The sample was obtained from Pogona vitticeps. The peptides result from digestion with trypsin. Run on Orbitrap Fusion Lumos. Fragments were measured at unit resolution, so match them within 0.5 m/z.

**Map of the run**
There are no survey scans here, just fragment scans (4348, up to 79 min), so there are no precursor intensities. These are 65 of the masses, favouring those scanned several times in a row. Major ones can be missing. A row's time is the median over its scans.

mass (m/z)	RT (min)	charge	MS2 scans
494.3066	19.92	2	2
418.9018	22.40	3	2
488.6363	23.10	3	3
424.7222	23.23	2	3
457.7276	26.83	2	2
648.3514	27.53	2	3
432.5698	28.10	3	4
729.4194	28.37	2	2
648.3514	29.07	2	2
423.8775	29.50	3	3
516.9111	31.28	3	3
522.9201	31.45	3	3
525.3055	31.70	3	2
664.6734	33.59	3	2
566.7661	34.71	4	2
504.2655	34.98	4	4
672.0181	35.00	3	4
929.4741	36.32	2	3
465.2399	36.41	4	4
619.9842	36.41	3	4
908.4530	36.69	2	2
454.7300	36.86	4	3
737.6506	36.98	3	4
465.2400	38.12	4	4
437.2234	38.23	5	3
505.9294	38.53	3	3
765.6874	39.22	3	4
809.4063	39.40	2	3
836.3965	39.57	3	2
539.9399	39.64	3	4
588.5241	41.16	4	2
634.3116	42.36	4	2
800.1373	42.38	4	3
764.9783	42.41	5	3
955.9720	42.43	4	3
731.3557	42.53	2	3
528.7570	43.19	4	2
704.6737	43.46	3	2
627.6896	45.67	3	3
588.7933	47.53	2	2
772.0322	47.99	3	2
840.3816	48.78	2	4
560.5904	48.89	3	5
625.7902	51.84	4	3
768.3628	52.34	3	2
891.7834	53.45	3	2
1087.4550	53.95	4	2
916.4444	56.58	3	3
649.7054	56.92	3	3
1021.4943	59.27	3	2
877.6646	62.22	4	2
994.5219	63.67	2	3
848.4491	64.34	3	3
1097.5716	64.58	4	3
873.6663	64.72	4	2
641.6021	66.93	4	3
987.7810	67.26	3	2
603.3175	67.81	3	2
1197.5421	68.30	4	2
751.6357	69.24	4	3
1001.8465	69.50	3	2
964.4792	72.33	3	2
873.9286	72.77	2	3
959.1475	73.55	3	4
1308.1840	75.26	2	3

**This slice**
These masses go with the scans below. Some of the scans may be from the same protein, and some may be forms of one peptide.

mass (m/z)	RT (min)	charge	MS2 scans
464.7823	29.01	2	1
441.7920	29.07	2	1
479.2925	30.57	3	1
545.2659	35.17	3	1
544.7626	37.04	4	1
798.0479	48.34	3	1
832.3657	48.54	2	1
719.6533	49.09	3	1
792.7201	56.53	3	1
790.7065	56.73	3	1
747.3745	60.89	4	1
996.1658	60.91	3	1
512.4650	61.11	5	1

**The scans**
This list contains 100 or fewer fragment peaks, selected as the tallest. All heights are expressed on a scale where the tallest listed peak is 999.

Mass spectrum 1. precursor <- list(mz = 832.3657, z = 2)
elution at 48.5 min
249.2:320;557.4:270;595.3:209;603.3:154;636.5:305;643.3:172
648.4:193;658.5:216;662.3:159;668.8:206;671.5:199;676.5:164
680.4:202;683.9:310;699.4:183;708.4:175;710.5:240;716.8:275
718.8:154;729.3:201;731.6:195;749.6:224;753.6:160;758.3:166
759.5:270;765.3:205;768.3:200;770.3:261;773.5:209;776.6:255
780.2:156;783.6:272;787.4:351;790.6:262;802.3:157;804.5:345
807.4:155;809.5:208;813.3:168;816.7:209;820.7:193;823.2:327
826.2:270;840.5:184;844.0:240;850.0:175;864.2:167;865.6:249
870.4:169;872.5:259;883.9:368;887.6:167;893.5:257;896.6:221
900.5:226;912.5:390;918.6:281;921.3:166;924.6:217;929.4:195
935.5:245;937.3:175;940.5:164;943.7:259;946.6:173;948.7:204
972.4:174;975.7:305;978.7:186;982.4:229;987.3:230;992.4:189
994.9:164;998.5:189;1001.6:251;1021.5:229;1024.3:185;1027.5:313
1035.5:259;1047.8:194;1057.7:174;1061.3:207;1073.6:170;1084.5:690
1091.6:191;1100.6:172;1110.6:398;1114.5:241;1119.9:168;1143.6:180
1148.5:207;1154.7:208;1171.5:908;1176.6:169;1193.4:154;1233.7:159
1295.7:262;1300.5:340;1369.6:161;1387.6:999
Fragment assignments: y4 at 595.3, y7 at 912.5, y8 at 1027.5, y9 at 1084.5, y10 at 1171.5, y11 at 1300.5, y12 at 1387.6, y6-H2O at 807.4, y12-H2O at 1369.6, a2 at 249.2, precursor-H2O^2+ at 823.2
Peptide candidates:
#1 LYSESGDSTEFIC(+57.02)R	very high

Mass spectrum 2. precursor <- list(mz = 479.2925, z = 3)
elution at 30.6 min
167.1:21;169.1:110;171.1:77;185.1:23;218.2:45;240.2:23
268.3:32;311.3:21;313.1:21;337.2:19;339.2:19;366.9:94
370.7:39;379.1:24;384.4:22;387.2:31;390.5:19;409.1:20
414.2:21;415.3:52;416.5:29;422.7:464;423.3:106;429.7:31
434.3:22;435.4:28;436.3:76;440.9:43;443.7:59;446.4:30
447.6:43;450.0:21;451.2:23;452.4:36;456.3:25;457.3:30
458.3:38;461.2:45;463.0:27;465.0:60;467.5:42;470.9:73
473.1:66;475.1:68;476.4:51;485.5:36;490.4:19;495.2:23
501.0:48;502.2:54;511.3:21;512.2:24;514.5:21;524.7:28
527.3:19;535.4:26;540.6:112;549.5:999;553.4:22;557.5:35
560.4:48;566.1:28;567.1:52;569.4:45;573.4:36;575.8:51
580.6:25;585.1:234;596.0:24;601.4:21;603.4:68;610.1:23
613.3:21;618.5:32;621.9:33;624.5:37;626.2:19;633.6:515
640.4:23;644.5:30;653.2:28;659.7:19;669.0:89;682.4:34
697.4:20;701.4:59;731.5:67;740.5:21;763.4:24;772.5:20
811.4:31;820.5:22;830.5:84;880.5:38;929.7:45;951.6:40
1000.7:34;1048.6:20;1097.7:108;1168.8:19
Fragment assignments: y2 at 218.2, y5 at 603.4, y6 at 731.5, y7 at 830.5, y8 at 929.7, y9 at 1000.7, y10 at 1097.7, y10^2+ at 549.5, y11 at 1168.8, y11^2+ at 585.1, y12^2+ at 633.6, y12^3+ at 422.7, y13^2+ at 669.0, b2 at 171.1, b3 at 268.3, b4 at 339.2, b5 at 436.3, y10-H2O^2+ at 540.6, a3 at 240.2
Peptide candidates:
#1 VAPAPAVVKKQEAK	very high

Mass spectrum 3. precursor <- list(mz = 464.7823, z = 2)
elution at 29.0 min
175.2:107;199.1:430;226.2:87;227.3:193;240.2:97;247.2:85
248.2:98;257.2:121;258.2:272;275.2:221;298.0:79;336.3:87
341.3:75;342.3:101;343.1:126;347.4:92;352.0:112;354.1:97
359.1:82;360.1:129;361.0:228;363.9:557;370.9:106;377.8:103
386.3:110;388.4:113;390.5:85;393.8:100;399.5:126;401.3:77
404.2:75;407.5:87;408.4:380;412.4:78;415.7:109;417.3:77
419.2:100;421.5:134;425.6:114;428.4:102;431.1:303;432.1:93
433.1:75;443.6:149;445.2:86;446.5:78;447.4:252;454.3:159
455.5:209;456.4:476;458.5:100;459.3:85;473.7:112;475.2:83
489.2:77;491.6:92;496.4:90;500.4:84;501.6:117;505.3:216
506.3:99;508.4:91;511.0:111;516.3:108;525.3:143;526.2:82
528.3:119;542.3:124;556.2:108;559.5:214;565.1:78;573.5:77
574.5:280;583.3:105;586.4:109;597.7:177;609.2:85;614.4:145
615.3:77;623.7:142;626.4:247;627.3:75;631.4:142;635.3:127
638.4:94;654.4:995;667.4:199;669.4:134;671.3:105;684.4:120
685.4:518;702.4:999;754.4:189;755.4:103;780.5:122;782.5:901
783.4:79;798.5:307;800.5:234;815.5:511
Fragment assignments: y2 at 275.2, y3 at 404.2, y4 at 475.2, y5 at 631.4, y6 at 702.4, y7 at 815.5, y7^2+ at 408.4, b2 at 227.3, b4 at 454.3, b5 at 525.3, b6 at 654.4, b7 at 782.5, y2-H2O at 257.2, y2-NH3 at 258.2, b5-NH3 at 508.4, a2 at 199.1, b7 iso1 at 783.4
Peptide candidates:
#1 LLARAEQK	very high

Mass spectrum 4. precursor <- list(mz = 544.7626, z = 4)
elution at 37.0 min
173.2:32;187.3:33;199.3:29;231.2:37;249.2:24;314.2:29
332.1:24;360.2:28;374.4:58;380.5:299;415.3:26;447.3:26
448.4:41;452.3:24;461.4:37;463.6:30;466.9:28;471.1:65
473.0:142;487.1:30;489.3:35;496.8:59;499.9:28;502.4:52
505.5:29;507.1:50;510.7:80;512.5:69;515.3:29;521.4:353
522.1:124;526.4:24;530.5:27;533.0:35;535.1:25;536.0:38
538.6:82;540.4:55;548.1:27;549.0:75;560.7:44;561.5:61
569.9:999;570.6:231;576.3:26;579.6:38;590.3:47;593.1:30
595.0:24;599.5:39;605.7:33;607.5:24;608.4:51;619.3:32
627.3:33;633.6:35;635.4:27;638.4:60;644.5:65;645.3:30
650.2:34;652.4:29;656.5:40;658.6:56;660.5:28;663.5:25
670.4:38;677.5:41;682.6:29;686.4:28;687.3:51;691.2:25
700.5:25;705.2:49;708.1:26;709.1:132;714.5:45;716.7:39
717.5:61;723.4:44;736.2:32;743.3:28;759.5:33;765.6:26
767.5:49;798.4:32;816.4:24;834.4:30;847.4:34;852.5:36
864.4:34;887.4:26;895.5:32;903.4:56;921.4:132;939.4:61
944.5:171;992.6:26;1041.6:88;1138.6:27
Fragment assignments: y7 at 847.4, y8 at 944.5, y8^2+ at 473.0, y9 at 1041.6, y9^2+ at 521.4, y10 at 1138.6, y10^2+ at 569.9, y10^3+ at 380.5, b4 at 507.1, b6 at 723.4, b7 at 852.5, b8 at 939.4, b8-H2O at 921.4
Peptide candidates:
#1 EFTETDESVPPPGEEEKKK	very high

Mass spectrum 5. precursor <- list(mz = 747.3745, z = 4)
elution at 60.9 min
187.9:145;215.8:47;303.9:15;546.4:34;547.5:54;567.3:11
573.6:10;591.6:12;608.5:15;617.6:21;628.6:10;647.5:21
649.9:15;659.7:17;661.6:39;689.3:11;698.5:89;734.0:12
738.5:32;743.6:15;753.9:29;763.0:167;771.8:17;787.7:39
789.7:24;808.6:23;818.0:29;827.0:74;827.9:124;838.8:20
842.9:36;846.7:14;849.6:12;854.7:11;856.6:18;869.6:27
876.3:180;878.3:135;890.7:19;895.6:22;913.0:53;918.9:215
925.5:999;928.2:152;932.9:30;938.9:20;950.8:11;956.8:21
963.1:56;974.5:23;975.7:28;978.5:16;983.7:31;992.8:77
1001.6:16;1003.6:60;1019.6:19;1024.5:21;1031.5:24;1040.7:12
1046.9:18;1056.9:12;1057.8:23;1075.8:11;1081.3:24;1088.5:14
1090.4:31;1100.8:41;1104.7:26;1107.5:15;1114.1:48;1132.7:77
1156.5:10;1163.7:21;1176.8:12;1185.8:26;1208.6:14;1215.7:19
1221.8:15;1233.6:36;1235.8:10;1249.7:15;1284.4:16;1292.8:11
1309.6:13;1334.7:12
Fragment assignments: y6 at 546.4, y7 at 661.6, y8 at 808.6, y10 at 1024.5, y12^2+ at 647.5, y15^2+ at 827.0, y17^2+ at 928.2, y18^2+ at 992.8, y20^2+ at 1100.8, y22^2+ at 1185.8, b7 at 787.7, b9 at 1003.6, b10 at 1132.7, b11 at 1233.6, b19^2+ at 1090.4, y15-H2O^2+ at 818.0, a9 at 975.7, a10 at 1104.7, b22-H2O^3+ or b22-NH3^3+ at 827.9, y17-H2O^2+ or y25-H2O^3+ at 918.9
Peptide candidates:
#1 TLFVRGLSEETTEETLRESFDGSVGAR	very high

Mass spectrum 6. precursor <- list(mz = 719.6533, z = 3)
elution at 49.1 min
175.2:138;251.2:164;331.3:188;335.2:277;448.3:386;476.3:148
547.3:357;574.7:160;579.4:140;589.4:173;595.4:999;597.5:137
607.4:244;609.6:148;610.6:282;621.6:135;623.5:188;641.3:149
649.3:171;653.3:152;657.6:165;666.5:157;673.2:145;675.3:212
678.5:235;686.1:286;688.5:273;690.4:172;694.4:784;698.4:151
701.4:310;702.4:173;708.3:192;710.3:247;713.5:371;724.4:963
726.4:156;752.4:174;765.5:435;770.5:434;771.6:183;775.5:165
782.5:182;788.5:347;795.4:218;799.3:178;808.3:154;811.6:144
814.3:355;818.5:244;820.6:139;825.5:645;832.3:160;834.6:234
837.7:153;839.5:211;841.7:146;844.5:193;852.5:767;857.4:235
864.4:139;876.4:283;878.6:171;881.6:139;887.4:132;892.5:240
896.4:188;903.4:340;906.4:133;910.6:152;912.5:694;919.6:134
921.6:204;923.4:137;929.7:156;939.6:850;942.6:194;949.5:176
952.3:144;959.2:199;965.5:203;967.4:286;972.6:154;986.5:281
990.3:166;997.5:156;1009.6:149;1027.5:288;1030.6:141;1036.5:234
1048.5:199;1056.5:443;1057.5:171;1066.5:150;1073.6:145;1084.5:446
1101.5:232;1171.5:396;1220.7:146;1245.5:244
Relative to scan 1, the neutral mass is about 493.22 Da heavier. The peaks in common include that scan's y4, y7, y8, y9 and y10.
Fragment assignments: y1 at 175.2, y2 at 335.2, y3 at 448.3, y4 at 595.4, y5 at 724.4, y6 at 825.5, y7 at 912.5, y8 at 1027.5, y9 at 1084.5, y10 at 1171.5, y12^2+ at 694.4, y15^2+ at 896.4, y17^2+ at 997.5, b5 at 607.4, b6 at 770.5, b7 at 857.4, b8 at 986.5, b9 at 1073.6, b11 at 1245.5, b11^2+ at 623.5, b4-H2O at 476.3, b5-H2O at 589.4, b6-H2O at 752.4, a2 at 251.2, b6 iso1 at 771.6
Peptide candidates:
#1 YDSKLYSESGDSTEFIC(+57.02)R	very high

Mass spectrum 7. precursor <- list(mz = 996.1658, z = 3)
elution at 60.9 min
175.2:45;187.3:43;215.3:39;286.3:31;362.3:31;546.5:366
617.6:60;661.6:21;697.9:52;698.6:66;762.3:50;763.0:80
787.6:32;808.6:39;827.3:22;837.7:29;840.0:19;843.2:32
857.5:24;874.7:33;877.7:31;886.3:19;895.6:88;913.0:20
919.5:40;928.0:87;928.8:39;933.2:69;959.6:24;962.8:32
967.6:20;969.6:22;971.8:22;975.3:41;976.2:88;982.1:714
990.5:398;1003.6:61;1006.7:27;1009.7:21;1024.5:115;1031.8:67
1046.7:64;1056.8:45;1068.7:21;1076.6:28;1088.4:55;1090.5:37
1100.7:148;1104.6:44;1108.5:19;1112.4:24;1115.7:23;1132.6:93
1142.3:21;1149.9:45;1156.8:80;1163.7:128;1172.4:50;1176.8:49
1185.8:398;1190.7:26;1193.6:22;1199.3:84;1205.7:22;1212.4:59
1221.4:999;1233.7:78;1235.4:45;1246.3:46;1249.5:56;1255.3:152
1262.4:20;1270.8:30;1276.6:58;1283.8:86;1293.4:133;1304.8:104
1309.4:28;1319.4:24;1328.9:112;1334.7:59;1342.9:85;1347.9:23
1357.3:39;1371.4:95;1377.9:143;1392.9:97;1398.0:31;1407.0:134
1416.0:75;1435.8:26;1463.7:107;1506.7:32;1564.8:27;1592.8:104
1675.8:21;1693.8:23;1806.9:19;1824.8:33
The same neutral mass as scan 5, at another charge and at about the same time. Shared peaks include that scan's b9, b10, b11, y6, y10, y17^2+, y20^2+ and y22^2+.
Fragment assignments: y1 at 175.2, y6 at 546.5, y10 at 1024.5, y13^2+ at 697.9, y14^2+ at 762.3, y17^2+ at 928.0, y20^2+ at 1100.7, y21^2+ at 1156.8, y22^2+ at 1185.8, b2 at 215.3, b3 at 362.3, b7 at 787.6, b9 at 1003.6, b10 at 1132.6, b11 at 1233.7, b12 at 1334.7, b13 at 1463.7, b14 at 1592.8, b15 at 1693.8, b16 at 1806.9, b17^2+ at 982.1, b18^2+ at 1046.7, b20^2+ at 1163.7, b21^2+ at 1221.4, b23^2+ at 1293.4, b24^2+ at 1342.9, b25^2+ at 1371.4, b26^2+ at 1407.0, y12-NH3 at 1276.6, y14-NH3 at 1506.7, y25-H2O^2+ at 1377.9, b8-NH3 at 857.5, b15-H2O at 1675.8, a11 at 1205.7, precursor-H2O^3+ at 990.5
Peptide candidates:
#1 TLFVRGLSEETTEETLRESFDGSVGAR	very high

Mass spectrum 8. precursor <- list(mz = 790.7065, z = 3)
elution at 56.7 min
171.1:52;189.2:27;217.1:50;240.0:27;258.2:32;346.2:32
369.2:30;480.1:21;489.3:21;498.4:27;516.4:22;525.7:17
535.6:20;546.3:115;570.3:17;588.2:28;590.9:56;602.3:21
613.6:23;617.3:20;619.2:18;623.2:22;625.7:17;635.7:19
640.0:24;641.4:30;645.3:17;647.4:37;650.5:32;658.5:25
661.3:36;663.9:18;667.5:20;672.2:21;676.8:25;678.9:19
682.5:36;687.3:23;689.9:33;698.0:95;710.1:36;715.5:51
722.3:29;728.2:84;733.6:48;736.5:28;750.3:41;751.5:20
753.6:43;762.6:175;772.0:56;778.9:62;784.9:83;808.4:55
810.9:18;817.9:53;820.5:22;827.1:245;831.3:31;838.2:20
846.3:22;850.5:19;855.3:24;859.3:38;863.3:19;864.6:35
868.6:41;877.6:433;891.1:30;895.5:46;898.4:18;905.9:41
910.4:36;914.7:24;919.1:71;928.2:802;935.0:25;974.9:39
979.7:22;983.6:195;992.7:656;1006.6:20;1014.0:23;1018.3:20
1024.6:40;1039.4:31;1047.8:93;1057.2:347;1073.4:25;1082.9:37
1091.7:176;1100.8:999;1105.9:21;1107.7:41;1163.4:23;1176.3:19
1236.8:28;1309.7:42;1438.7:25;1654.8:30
Against scan 5, the neutral mass is about 616.37 Da lighter. Recurring here: scan 5's y7, y8, y10, y12^2+, y15^2+, y17^2+, y18^2+ and y20^2+. Shifted by that mass, divided by the ion's charge: that scan's b7 to 171.1 (b2 here), b10 to 516.4 (b5 here), b11 to 617.3 (b6 here), y22^2+ to 877.6 (y16^2+ here).
Fragment assignments: y5 at 489.3, y6 at 546.3, y7 at 661.3, y8 at 808.4, y9 at 895.5, y10 at 1024.6, y11^2+ at 590.9, y12^2+ at 647.4, y13^2+ at 698.0, y14^2+ at 762.6, y15^2+ at 827.1, y16^2+ at 877.6, y17^2+ at 928.2, y18^2+ at 992.7, y19^2+ at 1057.2, y20^2+ at 1100.8, b2 at 171.1, b3 at 258.2, b5 at 516.4, b6 at 617.3, y18-H2O^2+ at 983.6, y20-H2O^2+ at 1091.7, y20-H2O^3+ at 728.2, b3-H2O at 240.0, b4-H2O at 369.2, precursor-H2O^3+ at 784.9
Peptide candidates:
#1 GLSEETTEETLRESFDGSVGAR	very high

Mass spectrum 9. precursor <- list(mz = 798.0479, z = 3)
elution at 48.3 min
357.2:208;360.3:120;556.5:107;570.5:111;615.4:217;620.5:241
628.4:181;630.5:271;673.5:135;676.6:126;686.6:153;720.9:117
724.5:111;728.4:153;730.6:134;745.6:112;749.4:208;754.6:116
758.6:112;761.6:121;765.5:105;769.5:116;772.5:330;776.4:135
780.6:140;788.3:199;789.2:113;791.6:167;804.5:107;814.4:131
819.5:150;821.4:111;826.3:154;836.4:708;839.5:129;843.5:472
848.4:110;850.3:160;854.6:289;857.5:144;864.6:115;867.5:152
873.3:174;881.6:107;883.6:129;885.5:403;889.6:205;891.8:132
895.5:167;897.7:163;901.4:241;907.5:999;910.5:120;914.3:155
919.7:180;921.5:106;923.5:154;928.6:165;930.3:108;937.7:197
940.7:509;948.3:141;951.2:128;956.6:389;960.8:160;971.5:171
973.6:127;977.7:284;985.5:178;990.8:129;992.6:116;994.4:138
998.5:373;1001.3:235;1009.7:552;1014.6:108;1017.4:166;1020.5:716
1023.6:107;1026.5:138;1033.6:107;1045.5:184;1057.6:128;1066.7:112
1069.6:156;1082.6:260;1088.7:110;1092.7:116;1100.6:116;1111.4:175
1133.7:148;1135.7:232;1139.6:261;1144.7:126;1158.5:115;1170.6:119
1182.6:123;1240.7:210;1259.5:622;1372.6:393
Fragment assignments: y3 at 360.3, y5 at 620.5, y6 at 749.4, y7 at 836.4, y8 at 907.5, y9 at 1020.5, y10 at 1133.7, y18^2+ at 1009.7, b11 at 1259.5, b11^2+ at 630.5, b12 at 1372.6, b19^2+ at 1045.5, b3-H2O at 357.2, b10-H2O at 1170.6
Peptide candidates:
#1 ITC(+57.02)PPEKDSC(+57.02)AIIASEM(+15.99)LGQR	very high

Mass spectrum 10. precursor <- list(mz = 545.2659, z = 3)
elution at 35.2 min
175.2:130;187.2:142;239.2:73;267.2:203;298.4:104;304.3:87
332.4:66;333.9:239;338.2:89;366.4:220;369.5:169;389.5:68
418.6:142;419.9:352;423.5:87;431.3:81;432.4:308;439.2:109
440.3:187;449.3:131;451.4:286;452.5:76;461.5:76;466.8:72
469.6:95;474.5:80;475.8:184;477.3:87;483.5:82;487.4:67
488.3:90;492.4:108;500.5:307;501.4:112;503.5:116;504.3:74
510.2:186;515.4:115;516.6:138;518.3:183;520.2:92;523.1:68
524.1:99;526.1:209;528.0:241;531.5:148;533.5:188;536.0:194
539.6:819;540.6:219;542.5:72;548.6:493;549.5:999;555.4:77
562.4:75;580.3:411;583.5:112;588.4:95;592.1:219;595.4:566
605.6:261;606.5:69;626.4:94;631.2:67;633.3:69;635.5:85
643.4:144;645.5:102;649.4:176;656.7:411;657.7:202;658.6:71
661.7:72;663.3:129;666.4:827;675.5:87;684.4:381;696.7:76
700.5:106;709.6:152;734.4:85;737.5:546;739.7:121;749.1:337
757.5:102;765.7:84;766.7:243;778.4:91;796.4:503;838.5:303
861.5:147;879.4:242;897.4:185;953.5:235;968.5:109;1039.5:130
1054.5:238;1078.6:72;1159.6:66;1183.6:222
Fragment assignments: y1 at 175.2, y2 at 304.3, y3 at 432.4, y4 at 595.4, y4^2+ at 298.4, y5 at 666.4, y5^2+ at 333.9, y6 at 737.5, y6^2+ at 369.5, y7 at 838.5, y7^2+ at 419.9, y8 at 953.5, y8^2+ at 477.3, y9 at 1054.5, y9^2+ at 528.0, y10 at 1183.6, y12^2+ at 684.4, y13^2+ at 749.1, b2 at 267.2, b3 at 338.2, b4 at 451.4, b5 at 580.3, b7 at 796.4, b8 at 897.4, b8^2+ at 449.3, b9 at 968.5, b10 at 1039.5, b10^2+ at 520.2, b5-H2O at 562.4, b6-H2O at 663.3, b7-H2O at 778.4, b8-H2O at 879.4, b9-H2O^2+ at 475.8, a2 at 239.2, precursor-H2O^3+ at 539.6, b4 iso1 at 452.5
Peptide candidates:
#1 HEAIETDTAAYKER	very high

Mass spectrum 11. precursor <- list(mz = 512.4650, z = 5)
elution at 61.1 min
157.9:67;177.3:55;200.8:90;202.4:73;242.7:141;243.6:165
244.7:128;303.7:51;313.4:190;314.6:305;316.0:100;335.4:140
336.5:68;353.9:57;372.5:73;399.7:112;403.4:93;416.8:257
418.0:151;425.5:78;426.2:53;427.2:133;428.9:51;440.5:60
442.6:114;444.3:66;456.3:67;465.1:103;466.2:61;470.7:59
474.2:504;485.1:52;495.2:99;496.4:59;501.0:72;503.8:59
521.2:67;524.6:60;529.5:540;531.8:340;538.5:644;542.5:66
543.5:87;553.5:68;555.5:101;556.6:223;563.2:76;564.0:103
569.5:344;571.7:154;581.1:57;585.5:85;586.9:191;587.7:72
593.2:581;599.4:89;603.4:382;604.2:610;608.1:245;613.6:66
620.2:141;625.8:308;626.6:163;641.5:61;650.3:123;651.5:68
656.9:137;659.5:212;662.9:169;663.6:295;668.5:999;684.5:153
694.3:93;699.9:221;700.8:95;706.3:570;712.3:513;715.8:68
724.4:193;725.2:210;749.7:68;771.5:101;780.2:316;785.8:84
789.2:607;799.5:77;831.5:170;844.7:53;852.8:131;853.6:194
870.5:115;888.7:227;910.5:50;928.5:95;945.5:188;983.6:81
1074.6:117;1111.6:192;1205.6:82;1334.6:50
Fragment assignments: y2 at 303.7, y4 at 531.8, y12^2+ at 789.2, y14^2+ at 888.7, b3 at 313.4, b10^2+ at 556.6, y3-NH3 at 399.7
Peptide candidates:
#1 IQAIEEVAKELEMENYHDIKR	very high

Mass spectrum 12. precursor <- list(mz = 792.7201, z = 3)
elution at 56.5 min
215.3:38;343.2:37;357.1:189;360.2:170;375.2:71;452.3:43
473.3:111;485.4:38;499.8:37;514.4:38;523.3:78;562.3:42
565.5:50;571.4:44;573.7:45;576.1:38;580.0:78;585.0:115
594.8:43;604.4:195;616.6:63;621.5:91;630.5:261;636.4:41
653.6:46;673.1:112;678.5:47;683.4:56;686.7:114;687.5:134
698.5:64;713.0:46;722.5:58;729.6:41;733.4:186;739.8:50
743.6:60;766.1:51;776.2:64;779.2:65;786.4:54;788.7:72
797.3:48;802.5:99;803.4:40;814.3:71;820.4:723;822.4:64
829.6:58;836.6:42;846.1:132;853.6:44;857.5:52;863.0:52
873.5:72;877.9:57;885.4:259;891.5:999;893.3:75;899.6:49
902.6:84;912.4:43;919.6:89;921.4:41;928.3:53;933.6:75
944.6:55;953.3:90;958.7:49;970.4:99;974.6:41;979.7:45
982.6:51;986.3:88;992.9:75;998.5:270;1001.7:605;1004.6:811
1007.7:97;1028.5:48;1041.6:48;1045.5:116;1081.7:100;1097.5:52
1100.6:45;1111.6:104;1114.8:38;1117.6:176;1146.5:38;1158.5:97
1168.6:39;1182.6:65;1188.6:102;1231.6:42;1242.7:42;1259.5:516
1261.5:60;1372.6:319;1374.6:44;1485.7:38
Against scan 9, the neutral mass is about 15.98 Da lighter. The peaks in common include that scan's b11, b11^2+, b12 and y3. Moved by the same mass: that scan's y5 to 604.4, y6 to 733.4, y7 to 820.4, y8 to 891.5, y9 to 1004.6.
Fragment assignments: y3 at 360.2, y4 at 473.3, y5 at 604.4, y6 at 733.4, y7 at 820.4, y8 at 891.5, y9 at 1004.6, y10 at 1117.6, y17^2+ at 953.3, y18^2+ at 1001.7, y19^2+ at 1081.7, b2 at 215.3, b3 at 375.2, b6 at 698.5, b9 at 1028.5, b11 at 1259.5, b11^2+ at 630.5, b12 at 1372.6, b12^2+ at 686.7, b13 at 1485.7, y3-NH3 at 343.2, y7-H2O at 802.5, y8-H2O at 873.5, y10-NH3 at 1100.6, b3-H2O at 357.1, b11-H2O^2+ at 621.5, y11 or b10 at 1188.6
Peptide candidates:
#1 ITC(+57.02)PPEKDSC(+57.02)AIIASEMLGQR	very high

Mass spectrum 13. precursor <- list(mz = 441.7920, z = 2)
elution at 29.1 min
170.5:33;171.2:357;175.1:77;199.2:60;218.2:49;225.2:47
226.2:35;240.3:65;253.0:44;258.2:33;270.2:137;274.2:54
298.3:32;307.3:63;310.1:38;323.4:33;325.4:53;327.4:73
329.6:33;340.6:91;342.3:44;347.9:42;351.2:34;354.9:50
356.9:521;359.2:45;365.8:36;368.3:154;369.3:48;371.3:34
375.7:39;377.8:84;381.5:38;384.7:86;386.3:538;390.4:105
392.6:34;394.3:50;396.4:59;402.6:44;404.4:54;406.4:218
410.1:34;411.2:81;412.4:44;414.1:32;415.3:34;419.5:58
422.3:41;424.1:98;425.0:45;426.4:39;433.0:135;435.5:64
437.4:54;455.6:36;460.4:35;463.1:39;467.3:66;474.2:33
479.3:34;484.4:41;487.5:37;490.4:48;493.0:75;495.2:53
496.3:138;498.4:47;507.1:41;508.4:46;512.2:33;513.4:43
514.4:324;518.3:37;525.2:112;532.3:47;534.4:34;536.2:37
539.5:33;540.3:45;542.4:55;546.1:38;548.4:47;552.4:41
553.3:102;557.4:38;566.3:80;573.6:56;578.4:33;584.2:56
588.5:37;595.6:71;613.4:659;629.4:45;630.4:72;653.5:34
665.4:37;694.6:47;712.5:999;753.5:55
Fragment assignments: y2 at 218.2, y4 at 386.3, y5 at 514.4, y6 at 613.4, y7 at 712.5, y7^2+ at 356.9, y8^2+ at 406.4, b2 at 171.2, b3 at 270.2, b7 at 665.4, y4-H2O at 368.3, b5-H2O at 479.3, precursor-H2O^2+ at 433.0
Peptide candidates:
#1 AVVVKPAAK	very high

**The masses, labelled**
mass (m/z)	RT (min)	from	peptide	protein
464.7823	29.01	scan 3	LLARAEQK	RPL7A
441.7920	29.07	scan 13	AVVVKPAAK	NCL
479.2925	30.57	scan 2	VAPAPAVVKKQEAK	RPL7A
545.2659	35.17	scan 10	HEAIETDTAAYKER	SPTB
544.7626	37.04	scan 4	EFTETDESVPPPGEEEKKK	SMPX
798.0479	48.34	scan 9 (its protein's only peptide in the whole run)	ITC(+57.02)PPEKDSC(+57.02)AIIASEM(+15.99)LGQR	Phospholipase A2 inhibitor and Ly6/PLAUR domain-containing protein-like (A0A6J0VCU1) (rests on one peptide)
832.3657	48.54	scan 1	LYSESGDSTEFIC(+57.02)R	Complement factor H-like (A0ABM5G968)
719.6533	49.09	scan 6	YDSKLYSESGDSTEFIC(+57.02)R	Complement factor H-like (A0ABM5G968)
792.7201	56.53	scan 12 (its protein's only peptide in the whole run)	ITC(+57.02)PPEKDSC(+57.02)AIIASEMLGQR	Phospholipase A2 inhibitor and Ly6/PLAUR domain-containing protein-like (A0A6J0VCU1) (rests on one peptide)
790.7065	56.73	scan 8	GLSEETTEETLRESFDGSVGAR	NCL
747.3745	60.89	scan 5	TLFVRGLSEETTEETLRESFDGSVGAR	NCL
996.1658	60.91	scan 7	TLFVRGLSEETTEETLRESFDGSVGAR	NCL
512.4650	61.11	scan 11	IQAIEEVAKELEMENYHDIKR	SPTB

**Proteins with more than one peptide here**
- Scans 1 and 6: 2 peptides of Complement factor H-like (LOC110070307, A0ABM5G968). These scans cover residues 897-914 of its 950 residues.
- Scans 2 and 3: 2 peptides of 60S ribosomal protein L7a (RPL7A, A0A6J0TX24). These scans cover residues 21-34 and 123-130 of its 275 residues.
- Scans 5, 7, 8 and 13: 3 peptides of Nucleolin (NCL, A0A6J0V1U9). These scans cover residues 203-211 and 557-583 of its 695 residues.
- Scans 10 and 11: 2 peptides of Spectrin beta chain (SPTB, A0ABM5F7S3). These scans cover residues 464-498 of its 2355 residues.